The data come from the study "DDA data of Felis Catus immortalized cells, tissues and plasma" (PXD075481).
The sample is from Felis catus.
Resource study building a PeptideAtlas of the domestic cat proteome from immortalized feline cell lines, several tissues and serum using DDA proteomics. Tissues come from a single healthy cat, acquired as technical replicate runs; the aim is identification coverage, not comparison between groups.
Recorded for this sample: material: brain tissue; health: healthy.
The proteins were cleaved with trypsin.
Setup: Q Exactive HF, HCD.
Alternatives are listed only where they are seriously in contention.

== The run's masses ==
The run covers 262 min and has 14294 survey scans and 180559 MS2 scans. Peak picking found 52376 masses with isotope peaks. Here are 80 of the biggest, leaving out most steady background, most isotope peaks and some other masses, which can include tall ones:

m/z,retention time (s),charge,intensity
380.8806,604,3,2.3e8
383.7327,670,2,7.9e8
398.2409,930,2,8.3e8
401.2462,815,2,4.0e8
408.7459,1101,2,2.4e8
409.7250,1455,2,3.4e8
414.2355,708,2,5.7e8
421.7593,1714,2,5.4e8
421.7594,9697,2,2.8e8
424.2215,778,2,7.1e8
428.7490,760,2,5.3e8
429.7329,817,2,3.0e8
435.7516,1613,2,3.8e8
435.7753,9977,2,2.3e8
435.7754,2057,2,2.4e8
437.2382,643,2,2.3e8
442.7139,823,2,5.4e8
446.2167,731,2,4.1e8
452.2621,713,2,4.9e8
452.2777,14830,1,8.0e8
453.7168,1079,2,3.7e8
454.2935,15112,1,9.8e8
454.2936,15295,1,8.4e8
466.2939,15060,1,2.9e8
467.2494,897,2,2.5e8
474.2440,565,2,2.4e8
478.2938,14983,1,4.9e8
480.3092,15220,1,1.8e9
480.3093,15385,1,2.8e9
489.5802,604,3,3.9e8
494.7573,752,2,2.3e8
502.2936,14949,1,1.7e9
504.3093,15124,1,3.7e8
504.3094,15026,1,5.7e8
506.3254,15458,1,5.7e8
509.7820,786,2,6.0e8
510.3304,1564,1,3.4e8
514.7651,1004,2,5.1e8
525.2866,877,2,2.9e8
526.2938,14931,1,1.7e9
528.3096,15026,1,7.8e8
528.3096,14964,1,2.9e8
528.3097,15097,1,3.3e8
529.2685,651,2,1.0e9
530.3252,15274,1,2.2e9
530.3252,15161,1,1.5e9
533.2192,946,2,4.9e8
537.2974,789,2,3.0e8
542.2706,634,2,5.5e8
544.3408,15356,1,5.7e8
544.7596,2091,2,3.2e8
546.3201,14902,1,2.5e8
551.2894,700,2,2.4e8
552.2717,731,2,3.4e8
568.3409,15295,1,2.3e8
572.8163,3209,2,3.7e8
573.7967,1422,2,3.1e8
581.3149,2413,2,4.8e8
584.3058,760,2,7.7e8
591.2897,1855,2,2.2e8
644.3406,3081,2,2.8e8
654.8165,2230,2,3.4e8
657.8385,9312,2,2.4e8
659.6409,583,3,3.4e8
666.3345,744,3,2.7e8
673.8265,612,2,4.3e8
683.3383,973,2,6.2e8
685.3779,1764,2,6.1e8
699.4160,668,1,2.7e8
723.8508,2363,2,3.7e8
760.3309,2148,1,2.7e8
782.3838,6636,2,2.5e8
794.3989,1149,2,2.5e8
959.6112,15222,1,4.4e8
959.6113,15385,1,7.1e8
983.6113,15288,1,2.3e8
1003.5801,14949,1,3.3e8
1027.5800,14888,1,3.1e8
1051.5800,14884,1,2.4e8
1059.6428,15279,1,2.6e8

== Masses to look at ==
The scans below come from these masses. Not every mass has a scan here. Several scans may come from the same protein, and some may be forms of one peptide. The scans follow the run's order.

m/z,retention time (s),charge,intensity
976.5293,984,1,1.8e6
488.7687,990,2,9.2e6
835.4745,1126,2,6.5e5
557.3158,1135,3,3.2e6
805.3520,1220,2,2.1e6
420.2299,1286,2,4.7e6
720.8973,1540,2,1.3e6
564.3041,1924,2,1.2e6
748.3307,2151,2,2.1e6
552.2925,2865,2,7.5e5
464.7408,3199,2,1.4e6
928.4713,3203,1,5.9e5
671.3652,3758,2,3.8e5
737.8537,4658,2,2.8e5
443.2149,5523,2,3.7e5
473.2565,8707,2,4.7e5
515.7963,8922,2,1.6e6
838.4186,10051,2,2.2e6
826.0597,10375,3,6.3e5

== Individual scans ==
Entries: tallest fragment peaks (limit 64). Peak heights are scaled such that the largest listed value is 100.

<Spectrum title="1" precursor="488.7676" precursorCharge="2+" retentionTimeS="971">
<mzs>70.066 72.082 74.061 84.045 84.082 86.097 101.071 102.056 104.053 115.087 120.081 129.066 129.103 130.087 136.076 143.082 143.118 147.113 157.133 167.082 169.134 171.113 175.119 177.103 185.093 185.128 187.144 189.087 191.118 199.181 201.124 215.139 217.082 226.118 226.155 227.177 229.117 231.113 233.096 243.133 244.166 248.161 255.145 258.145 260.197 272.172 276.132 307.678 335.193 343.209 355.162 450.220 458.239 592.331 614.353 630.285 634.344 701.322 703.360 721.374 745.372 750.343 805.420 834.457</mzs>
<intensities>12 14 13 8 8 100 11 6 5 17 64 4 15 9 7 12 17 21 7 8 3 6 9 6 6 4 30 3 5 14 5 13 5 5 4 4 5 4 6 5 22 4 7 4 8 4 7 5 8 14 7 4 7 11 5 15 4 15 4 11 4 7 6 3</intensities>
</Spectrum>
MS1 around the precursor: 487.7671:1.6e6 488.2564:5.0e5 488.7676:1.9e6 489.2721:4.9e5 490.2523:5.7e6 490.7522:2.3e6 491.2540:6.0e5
Peak labels: immonium L/I = 86.10, y1 = 147.11, a2 = 115.09, y1-H2O = 129.10, immonium T = 74.06, b2 = 143.08, y6 = 592.33, y7 = 721.37, y1-NH3 = 130.09, immonium K-NH3 = 84.08, immonium E-H2O = 84.05, y3 = 335.19, immonium E = 102.06, y2 = 248.16, y7-H2O = 703.36, int. SGL = 258.15, y8 = 834.46
Proposed sequence: AALESGLSTK
Match confidence: strong, 90%
Next best: none

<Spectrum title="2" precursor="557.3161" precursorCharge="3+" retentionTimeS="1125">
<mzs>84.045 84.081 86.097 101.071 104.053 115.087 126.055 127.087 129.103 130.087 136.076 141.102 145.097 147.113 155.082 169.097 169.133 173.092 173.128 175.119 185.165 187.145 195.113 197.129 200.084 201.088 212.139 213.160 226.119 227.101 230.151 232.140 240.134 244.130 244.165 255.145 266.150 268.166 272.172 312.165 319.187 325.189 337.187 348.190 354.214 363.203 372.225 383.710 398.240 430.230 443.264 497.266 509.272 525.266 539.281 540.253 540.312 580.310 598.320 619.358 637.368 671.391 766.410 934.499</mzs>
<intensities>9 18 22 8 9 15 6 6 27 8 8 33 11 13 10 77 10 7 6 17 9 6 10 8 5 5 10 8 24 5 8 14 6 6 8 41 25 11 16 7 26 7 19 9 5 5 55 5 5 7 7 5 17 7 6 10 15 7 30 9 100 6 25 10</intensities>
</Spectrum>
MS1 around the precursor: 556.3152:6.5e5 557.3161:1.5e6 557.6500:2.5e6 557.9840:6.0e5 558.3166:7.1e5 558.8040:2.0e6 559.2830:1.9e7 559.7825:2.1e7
Peak labels: y6 = 637.37, y3 = 372.23, b6 = 598.32, y1-H2O = 129.10, y6++ = 319.19, b8 = 766.41, int. PAP = 266.15, int. PAPA = 337.19, immonium K-NH3 = 84.08, b5-H2O = 509.27, y5 = 540.31, y1 = 147.11, int. PAV = 268.17, b2-H2O = 212.14, b10 = 934.50, b7++ = 348.19, immonium E-H2O = 84.05, y1-NH3 = 130.09, b2 = 230.15, immonium Q = 101.07, y4 = 443.26, b4 = 430.23, b6-H2O = 580.31, int. APA = 240.13, int. PPAP = 363.20, y3-H2O = 354.21, b8++ = 383.71
Proposed sequence: TKAEPAPAPAVPPAPQK
Match confidence: very strong, 99%
Next best: none

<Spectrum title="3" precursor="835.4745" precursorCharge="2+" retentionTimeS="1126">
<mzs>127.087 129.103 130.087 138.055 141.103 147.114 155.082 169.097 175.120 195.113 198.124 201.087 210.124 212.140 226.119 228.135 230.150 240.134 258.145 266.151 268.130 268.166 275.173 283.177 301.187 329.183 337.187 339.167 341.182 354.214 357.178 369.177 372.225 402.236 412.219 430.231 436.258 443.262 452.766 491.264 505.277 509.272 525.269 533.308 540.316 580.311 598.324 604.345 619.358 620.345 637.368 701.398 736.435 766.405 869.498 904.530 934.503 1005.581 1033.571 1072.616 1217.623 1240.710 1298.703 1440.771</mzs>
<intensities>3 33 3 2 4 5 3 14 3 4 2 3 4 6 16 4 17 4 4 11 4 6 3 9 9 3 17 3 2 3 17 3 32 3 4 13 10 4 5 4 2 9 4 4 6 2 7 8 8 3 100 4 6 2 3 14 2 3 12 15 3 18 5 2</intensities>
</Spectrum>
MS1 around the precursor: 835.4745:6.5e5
Same neutral mass as scan 2, in a different charge state and at about the same time. Shared peaks include scan 2's b6, b8, b10, y1, y3, y4, y5 and y6.
Peak labels: y6 = 637.37, y1-H2O = 129.10, y3 = 372.23, y13 = 1240.71, int. PAPA = 337.19, b2 = 230.15, int. PQ = 226.12, y11 = 1072.62, y9 = 904.53, int. PA = 169.10, b4 = 430.23, b11 = 1033.57, int. PAP = 266.15, int. PAPAV = 436.26, b3 = 301.19, b3-H2O = 283.18, b5-H2O = 509.27, b6 = 598.32, y7 = 736.44, y5 = 540.32, int. PAV = 268.17, b2-H2O = 212.14, y1 = 147.11, y9++ = 452.77, b14 = 1298.70, int. PA-CO = 141.10, int. PAPAVP = 533.31, b4-H2O = 412.22, int. PP = 195.11, y4 = 443.26, int. APA = 240.13, y2-NH3 = 258.15, int. PPAPQ = 491.26, y6-NH3 = 620.35, y3-H2O = 354.21, int. KAE = 329.18, a4 = 402.24, y1-NH3 = 130.09, y2 = 275.17, int. AE = 201.09, a11 = 1005.58, int. AEPA = 369.18, b6-H2O = 580.31, b8 = 766.41, int. PQ-CO = 198.12, b10 = 934.50, int. PAPAPA = 505.28
Proposed sequence: TKAEPAPAPAVPPAPQK
Match confidence: very strong, 99%
Next best: none

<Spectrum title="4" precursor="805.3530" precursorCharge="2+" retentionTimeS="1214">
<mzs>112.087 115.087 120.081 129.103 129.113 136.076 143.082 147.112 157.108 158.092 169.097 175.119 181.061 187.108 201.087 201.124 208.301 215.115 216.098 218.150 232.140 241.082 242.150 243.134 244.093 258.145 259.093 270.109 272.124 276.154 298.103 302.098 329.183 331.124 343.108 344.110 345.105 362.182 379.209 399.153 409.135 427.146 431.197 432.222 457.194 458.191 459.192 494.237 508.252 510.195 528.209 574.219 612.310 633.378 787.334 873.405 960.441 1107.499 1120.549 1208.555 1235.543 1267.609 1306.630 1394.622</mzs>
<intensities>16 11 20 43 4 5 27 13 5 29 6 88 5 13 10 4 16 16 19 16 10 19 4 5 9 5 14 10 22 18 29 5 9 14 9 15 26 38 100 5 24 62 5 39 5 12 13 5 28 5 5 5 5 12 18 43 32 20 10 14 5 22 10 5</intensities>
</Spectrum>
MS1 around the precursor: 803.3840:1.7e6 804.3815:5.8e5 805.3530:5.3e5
Peak labels: y1 = 175.12, y8 = 873.41, y9 = 960.44, y1-NH3 = 158.09, immonium F = 120.08, y10 = 1107.50, b2 = 216.10, immonium R-NH3 = 112.09, b3 = 331.12, y11 = 1208.56, int. EQAE = 458.19, y1-H2O = 157.11, y13 = 1394.62, immonium R = 129.11
Proposed sequence: SQDATFSPGSEQAER
Match confidence: very strong, 99%
Next best: none

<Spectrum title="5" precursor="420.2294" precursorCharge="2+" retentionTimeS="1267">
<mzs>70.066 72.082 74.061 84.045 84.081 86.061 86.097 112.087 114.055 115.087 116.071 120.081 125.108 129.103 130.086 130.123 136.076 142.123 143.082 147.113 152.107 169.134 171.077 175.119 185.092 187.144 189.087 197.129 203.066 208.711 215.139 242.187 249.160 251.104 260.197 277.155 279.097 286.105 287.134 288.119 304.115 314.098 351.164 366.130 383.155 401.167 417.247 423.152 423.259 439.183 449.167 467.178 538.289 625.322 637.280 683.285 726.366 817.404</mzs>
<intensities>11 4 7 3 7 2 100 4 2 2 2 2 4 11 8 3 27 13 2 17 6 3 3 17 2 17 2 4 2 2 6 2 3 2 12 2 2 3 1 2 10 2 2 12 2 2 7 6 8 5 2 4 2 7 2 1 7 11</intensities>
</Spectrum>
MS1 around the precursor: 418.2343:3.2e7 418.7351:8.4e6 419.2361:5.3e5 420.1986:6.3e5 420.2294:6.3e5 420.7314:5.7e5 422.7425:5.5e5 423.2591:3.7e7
Peak labels: immonium L/I = 86.10, immonium Y = 136.08, a2 = 187.14, y1 = 147.11, y2 = 260.20, int. SDY = 366.13, y1-H2O = 129.10, int. TSD = 304.12, y1-NH3 = 130.09, y3 = 423.26, immonium T = 74.06, y5 = 625.32, immonium K-NH3 = 84.08, y6 = 726.37, b2 = 215.14, b2-H2O = 197.13, int. TSDY = 467.18, int. YL-CO = 249.16, int. TSD-H2O = 286.11, int. TS-H2O = 171.08, int. TS = 189.09, y4 = 538.29, int. DY = 279.10, int. YL = 277.16, y2-H2O = 242.19, int. SD = 203.07, int. DY-CO = 251.10
Proposed sequence: LTSDYLK
Match confidence: very strong, 99%
Next best: none

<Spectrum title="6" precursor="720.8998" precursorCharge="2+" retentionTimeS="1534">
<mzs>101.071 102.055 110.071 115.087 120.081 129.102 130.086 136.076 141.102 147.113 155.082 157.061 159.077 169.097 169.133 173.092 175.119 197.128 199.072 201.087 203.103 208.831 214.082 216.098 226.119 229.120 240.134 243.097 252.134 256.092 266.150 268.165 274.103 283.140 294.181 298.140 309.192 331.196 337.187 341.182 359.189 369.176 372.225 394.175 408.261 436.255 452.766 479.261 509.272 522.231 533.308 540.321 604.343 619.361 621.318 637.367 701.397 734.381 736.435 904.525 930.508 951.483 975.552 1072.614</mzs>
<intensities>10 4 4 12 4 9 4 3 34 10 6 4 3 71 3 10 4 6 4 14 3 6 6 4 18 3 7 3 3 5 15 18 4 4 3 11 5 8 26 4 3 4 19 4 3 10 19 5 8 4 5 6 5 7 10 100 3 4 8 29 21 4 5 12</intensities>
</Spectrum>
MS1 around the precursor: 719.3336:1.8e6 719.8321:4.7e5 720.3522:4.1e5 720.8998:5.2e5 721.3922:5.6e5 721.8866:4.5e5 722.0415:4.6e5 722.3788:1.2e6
Against scan 2, this peptide measures about 229.14 Da lighter. The peaks in common include that scan's y1, y3 and y6. Moved by the same mass: scan 2's b4 to 201.09 (b2 here), b6 to 369.18 (b4 here).
Peak labels: y6 = 637.37, y9 = 904.53, int. PAPA = 337.19, y9++ = 452.77, y3 = 372.23, int. PAV = 268.17, int. PAP = 266.15, b2 = 201.09, y11 = 1072.61, b3 = 298.14, int. PAPAV = 436.26, a2 = 173.09, immonium Q = 101.07, y1 = 147.11, y1-H2O = 129.10, y7 = 736.44, int. APA = 240.13, int. PAPAVP = 533.31, b4 = 369.18, a4 = 341.18, immonium E = 102.06, y1-NH3 = 130.09, int. VPP = 294.18
Proposed sequence: AEPAPAPAVPPAPQK
Match confidence: very strong, 99%
Next best: none

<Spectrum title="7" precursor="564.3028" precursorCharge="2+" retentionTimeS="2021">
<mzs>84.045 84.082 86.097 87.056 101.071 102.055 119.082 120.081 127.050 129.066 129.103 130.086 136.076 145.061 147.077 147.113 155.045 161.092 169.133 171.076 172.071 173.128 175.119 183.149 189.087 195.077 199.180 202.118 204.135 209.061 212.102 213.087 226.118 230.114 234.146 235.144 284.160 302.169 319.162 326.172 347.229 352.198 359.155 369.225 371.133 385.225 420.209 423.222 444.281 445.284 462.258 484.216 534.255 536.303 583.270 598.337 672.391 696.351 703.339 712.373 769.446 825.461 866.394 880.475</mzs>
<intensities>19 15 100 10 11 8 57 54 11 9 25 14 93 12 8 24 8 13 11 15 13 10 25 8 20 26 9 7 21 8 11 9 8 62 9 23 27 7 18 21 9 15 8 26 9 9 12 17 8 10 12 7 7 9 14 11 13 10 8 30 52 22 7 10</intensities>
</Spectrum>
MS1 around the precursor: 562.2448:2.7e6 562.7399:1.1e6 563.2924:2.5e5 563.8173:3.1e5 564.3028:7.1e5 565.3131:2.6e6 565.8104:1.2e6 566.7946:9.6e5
Peak labels: immonium L/I = 86.10, b2 = 230.11, y7 = 769.45, y1-H2O = 129.10, y1 = 147.11, int. PID = 326.17, immonium E-H2O = 84.05, int. PPID = 423.22, immonium K-NH3 = 84.08, y1-NH3 = 130.09, y6 = 672.39, y4 = 462.26, b2-H2O = 212.10, immonium Q = 101.07, y8-H2O = 880.48, y7++ = 385.23, b2-NH3 = 213.09, y2 = 234.15, y3 = 347.23, b3 = 359.16, immonium E = 102.06, a2 = 202.12
Proposed sequence: TQEPPIDLSK
Match confidence: very strong, 99%
Next best: none

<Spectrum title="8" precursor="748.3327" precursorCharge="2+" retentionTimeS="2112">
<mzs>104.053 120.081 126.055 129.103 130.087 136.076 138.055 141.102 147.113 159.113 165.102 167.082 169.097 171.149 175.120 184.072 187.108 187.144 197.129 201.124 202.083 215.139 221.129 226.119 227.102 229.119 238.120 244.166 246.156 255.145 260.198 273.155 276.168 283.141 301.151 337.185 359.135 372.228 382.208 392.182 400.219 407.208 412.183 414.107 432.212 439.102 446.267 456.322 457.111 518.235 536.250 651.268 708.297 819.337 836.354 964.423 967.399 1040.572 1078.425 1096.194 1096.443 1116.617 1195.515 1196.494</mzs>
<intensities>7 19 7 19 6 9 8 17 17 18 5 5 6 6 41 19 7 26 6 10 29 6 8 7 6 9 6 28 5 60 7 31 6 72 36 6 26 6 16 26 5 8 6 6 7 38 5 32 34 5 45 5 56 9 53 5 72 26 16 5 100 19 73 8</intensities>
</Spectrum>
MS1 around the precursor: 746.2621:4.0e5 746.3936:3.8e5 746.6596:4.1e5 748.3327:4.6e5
Peak labels: y9 = 1096.44, y10 = 1195.52, b4-H2O = 283.14, y8 = 967.40, y6 = 708.30, y7 = 836.35, y4 = 536.25, y1 = 175.12, b4 = 301.15, a4 = 273.16, b3 = 202.08, b3-H2O = 184.07, int. SV-CO = 159.11, y9-H2O = 1078.43, b5-H2O = 382.21, int. VE-CO = 201.12, y7-NH3 = 819.34, int. VE = 229.12, y3 = 407.21, int. SV = 187.11, immonium M = 104.05, int. SV-H2O = 169.10, y2 = 276.17, b5 = 400.22, y4-H2O = 518.24
Proposed sequence: GGSVVEMQGDEMTR
Match confidence: very strong, 99%
Next best: none

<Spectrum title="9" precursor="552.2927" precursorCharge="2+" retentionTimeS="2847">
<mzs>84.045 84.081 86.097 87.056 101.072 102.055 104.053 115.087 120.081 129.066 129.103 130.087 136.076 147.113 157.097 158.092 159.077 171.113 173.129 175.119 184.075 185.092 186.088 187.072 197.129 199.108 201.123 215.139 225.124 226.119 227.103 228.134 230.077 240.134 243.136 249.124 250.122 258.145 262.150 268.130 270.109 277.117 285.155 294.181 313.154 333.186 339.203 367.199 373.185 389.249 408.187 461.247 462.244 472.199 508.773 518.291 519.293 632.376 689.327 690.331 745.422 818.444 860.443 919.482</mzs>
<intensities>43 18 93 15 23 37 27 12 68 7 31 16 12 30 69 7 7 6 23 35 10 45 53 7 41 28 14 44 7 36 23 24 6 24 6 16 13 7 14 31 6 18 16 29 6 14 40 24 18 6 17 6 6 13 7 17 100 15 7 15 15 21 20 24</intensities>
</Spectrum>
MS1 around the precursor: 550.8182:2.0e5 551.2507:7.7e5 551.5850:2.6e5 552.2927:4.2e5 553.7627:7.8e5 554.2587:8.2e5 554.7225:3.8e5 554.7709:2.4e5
Peak labels: y4 = 519.29, immonium L/I = 86.10, a2 = 157.10, immonium F = 120.08, b2 = 185.09, immonium E-H2O = 84.05, int. IPQ = 339.20, immonium E = 102.06, y1-H2O = 129.10, b3-H2O = 268.13, y1 = 147.11, y2 = 294.18, y8 = 919.48, immonium Q = 101.07, y7 = 818.44, immonium K-NH3 = 84.08, int. PQF = 373.19, y1-NH3 = 130.09, y5 = 632.38, b5 = 472.20, y9++ = 508.77, a3 = 258.15
Proposed sequence: SPTGEIPQFK
Match confidence: very strong, 99%
Next best: none

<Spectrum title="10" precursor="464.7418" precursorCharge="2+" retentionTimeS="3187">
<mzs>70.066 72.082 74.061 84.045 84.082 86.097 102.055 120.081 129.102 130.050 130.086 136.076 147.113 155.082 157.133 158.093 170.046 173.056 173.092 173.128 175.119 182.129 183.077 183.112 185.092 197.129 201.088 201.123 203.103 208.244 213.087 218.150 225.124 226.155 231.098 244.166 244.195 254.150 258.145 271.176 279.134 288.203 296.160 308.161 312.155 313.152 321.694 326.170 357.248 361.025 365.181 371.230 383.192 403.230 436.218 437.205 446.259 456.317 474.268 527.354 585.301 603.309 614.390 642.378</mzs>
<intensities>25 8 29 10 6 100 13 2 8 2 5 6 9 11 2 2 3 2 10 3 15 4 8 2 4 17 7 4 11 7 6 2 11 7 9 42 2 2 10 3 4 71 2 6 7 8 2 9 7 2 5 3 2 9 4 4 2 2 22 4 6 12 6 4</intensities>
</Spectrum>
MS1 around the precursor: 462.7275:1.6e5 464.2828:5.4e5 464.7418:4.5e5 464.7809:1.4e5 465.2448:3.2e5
Peak labels: immonium L/I = 86.10, y2 = 288.20, immonium T = 74.06, y4 = 474.27, a2 = 197.13, y1 = 175.12, immonium E = 102.06, y5 = 603.31, int. TE-CO = 203.10, b2 = 225.12, int. EA-CO = 173.09, a1 = 84.05, y3 = 403.23, int. TE = 231.10, b3 = 326.17, int. EA-H2O = 183.08, int. EA = 201.09, int. TE-H2O = 213.09, y5-H2O = 585.30, b3-H2O = 308.16, b4-H2O = 437.21, y2-NH3 = 271.18, y1-NH3 = 158.09
Proposed sequence: [-17.0265]-QLTEADLR
Match confidence: very strong, 99%
Next best: none

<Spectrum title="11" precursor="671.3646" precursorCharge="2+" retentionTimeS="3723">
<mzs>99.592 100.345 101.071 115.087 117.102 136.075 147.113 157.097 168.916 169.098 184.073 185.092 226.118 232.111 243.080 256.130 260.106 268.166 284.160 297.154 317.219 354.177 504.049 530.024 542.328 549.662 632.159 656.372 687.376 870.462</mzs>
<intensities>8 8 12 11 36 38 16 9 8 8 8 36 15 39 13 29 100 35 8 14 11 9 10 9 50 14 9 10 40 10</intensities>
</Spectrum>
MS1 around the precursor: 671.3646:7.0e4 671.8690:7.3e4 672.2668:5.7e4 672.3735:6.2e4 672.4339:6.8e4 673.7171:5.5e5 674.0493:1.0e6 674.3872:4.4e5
Peak labels: b2 = 260.11, y5 = 542.33, a2 = 232.11, y1 = 147.11, int. PQA = 297.15, immonium Q = 101.07, y3 = 317.22, y8 = 870.46, y6 = 656.37
Proposed sequence: VC[+57.0215]VLDVNPQAVK
Match confidence: strong, 90%
Next best: none

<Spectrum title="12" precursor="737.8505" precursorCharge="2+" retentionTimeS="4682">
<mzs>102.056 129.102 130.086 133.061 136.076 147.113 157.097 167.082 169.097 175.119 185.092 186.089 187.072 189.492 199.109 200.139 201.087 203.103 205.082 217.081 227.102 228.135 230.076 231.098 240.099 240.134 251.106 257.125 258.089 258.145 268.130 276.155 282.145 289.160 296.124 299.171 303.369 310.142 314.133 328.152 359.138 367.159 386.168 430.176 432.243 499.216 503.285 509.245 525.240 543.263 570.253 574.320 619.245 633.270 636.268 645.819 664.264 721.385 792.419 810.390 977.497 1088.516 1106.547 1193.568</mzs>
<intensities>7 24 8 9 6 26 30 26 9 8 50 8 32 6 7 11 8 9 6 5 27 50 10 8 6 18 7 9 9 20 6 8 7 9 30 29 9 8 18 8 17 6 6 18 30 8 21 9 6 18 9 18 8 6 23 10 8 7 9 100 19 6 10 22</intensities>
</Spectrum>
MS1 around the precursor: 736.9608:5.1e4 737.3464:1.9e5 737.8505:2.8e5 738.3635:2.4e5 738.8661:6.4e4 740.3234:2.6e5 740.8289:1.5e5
Peak labels: b2 = 185.09, int. AGV = 228.14, int. PSE-H2O = 296.12, y4 = 432.24, a2 = 157.10, int. AAGV = 299.17, b2-H2O = 167.08, y1 = 147.11, y1-H2O = 129.10, y12 = 1193.57, y5 = 503.29, y2-H2O = 258.15, y10 = 977.50, y6 = 574.32, int. PSE = 314.13, y13++ = 645.82, y11 = 1106.55, y8 = 792.42, int. PSEGQA = 570.25, int. GQA = 257.13, y2 = 276.16, int. PSEGQ = 499.22, y1-NH3 = 130.09, b3 = 282.15, immonium E = 102.06, y7 = 721.39, int. EGQA = 386.17
Proposed sequence: [+42.0106]-AAPSEGQAFAAGVEK
Match confidence: strong, 90%
Next best: none

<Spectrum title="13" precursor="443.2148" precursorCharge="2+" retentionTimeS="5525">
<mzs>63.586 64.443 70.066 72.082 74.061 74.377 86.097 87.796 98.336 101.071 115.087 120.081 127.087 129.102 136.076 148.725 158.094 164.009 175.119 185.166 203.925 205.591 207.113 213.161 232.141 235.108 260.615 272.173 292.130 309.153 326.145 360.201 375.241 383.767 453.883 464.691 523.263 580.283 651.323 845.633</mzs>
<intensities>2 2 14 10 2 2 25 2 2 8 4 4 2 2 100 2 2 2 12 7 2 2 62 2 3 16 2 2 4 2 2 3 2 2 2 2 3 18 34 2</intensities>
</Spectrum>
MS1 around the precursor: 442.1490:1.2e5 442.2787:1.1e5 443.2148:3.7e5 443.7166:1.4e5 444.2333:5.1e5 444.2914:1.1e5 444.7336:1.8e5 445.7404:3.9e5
Peak labels: immonium Y = 136.08, a2 = 207.11, y6 = 651.32, y5 = 580.28, b2 = 235.11, y1 = 175.12, immonium Q = 101.07, int. YQ = 292.13, y4 = 523.26, y2 = 232.14, y3 = 360.20, y1-NH3 = 158.09
Proposed sequence: AYAGYQGR
Match confidence: very strong, 99%
Next best: none

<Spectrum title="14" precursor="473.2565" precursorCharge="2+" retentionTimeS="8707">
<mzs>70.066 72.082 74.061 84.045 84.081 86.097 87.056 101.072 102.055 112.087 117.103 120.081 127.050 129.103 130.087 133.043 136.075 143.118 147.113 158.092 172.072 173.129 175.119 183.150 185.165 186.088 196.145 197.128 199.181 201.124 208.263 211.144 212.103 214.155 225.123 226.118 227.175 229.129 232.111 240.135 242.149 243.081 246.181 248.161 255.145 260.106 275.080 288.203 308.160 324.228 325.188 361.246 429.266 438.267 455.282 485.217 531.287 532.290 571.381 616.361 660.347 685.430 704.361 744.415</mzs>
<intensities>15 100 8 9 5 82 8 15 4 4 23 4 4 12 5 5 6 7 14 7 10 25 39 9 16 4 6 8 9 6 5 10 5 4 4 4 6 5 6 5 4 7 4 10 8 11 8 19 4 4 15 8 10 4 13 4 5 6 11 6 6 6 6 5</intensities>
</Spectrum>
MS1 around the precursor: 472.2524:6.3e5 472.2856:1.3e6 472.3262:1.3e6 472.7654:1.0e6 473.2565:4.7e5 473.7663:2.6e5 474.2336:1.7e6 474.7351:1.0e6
Against scan 10, the neutral mass is about 17.03 Da heavier. The peaks in common include scan 10's y1 and y2. Shifted by that mass: scan 10's b2 to 242.15.
Peak labels: immonium L/I = 86.10, y1 = 175.12, y2 = 288.20, a1 = 101.07, b3-H2O = 325.19, immonium E-H2O = 84.05, immonium T = 74.06, y1-NH3 = 158.09, y6 = 704.36, b2-NH3 = 225.12, immonium E = 102.06, b2 = 242.15, immonium R-NH3 = 112.09, a2 = 214.16
Proposed sequence: QLTEADLR
Match confidence: moderate, 80%
Next best: none

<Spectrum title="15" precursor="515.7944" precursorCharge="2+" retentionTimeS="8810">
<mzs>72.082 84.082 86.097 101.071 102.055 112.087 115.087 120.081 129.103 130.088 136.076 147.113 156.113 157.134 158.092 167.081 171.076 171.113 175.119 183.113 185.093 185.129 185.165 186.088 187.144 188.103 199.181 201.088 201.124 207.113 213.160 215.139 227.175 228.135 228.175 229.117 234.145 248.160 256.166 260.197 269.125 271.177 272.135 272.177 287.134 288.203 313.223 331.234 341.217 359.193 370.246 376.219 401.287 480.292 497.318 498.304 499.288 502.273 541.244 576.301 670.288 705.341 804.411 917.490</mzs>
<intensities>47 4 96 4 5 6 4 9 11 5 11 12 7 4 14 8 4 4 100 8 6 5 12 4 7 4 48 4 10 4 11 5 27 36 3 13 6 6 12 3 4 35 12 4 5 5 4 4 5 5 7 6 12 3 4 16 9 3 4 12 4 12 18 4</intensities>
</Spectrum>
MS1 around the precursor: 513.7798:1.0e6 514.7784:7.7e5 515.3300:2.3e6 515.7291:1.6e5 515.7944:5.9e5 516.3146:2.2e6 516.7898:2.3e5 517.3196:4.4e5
Peak labels: immonium L/I = 86.10, a2 = 199.18, immonium V = 72.08, b2 = 227.18, y7 = 804.41, y1 = 147.11, y6 = 705.34, y5 = 576.30, y1-H2O = 129.10, y3 = 376.22, y2 = 248.16, y3-NH3 = 359.19, y1-NH3 = 130.09, immonium E = 102.06, immonium Q = 101.07, immonium K-NH3 = 84.08, y8 = 917.49
Proposed sequence: LLVEAEQTK
Match confidence: very strong, 99%
Next best: none

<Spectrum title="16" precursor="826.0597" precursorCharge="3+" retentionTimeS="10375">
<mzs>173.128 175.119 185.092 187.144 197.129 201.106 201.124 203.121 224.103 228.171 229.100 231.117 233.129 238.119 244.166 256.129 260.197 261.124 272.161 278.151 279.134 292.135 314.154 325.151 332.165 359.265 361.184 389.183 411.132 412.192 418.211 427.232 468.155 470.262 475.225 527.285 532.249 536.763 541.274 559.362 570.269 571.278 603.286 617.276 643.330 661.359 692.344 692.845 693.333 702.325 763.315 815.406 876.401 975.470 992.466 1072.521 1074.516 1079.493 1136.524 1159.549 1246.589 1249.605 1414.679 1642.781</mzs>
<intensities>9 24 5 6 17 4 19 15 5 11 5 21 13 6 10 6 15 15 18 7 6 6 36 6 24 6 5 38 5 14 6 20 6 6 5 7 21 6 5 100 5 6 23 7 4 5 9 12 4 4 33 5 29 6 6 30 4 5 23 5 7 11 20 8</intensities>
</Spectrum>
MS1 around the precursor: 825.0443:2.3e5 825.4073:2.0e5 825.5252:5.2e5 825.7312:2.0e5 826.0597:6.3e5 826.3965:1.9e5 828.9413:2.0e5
Peak labels: int. PYQ = 389.18, b3-H2O = 314.15, y7 = 763.32, y10 = 1072.52, y8 = 876.40, b3 = 332.17, y1 = 175.12, y6 = 603.29, b2 = 231.12, y5 = 532.25, y14 = 1414.68, int. PV = 197.13, int. PY = 261.12, a2 = 203.12, int. PY-CO = 233.13, y16 = 1642.78, int. PYQPM = 617.28, y12 = 1246.59, y11-H2O++ = 571.28, y4++ = 238.12, y10++ = 536.76, int. PAS = 256.13, y9 = 975.47, int. PM = 229.10, y11 = 1159.55, int. SP = 185.09, y4 = 475.23, b7-H2O = 815.41, int. PM-CO = 201.11
Proposed sequence: VMTIPYQPMPASSPVIC[+57.0215]AGGQDR picked at isotope +1
Match confidence: moderate, 70%
Next best: VMTIPYQ[+0.9840]PMPASSPVIC[+57.0215]AGGQDR (very weak, 20%)

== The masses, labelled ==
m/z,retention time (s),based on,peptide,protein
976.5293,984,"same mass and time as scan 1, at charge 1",AALESGLSTK,MPP2
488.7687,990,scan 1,AALESGLSTK,MPP2
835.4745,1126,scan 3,TKAEPAPAPAVPPAPQK,MYL6B
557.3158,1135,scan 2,TKAEPAPAPAVPPAPQK,MYL6B
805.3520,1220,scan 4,SQDATFSPGSEQAER,ZC3HC1
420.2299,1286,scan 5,LTSDYLK,HAPLN4
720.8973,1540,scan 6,AEPAPAPAVPPAPQK,MYL6B
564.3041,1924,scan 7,TQEPPIDLSK,MYL6B
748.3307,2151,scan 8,GGSVVEMQGDEMTR,IDH1
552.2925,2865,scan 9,SPTGEIPQFK,DIP2C
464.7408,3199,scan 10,[-17.0265]-QLTEADLR,MPP2
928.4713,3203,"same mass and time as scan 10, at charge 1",[-17.0265]-QLTEADLR,MPP2
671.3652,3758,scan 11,VC[+57.0215]VLDVNPQAVK,MPP2
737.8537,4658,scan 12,[+42.0106]-AAPSEGQAFAAGVEK,ZC3HC1
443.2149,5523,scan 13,AYAGYQGR,HAPLN4
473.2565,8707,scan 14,QLTEADLR (uncertain),"MPP2, if the peptide is right"
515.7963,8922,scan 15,LLVEAEQTK,HAPLN4
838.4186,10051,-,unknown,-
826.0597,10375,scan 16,VMTIPYQPMPASSPVIC[+57.0215]AGGQDR picked at isotope +1 (uncertain),PCBP1

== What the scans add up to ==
- Scans 1, 10 and 11: 3 peptides of Membrane palmitoylated protein 2 (MPP2, A0ABI7ZK92). These scans cover residues 487-498 and 526-543 of its 596 residues. Scan 14 may belong here too.
- Scans 2, 3, 6 and 7: 3 peptides of Myosin light polypeptide 6 (MYL6B, A0ABI7ZUQ2). These scans cover residues 33-59 of its 235 residues.
- Scans 4 and 12: 2 peptides of Zinc finger C3HC-type containing 1 (ZC3HC1, A0ABI7WLL7). These scans cover residues 2-16 and 329-343 of its 502 residues.
- Scans 5, 13 and 15: 3 peptides of Hyaluronan and proteoglycan link protein 1 (HAPLN4, A0ABI7XVE4). These scans cover residues 63-71, 107-113 and 127-134 of its 377 residues.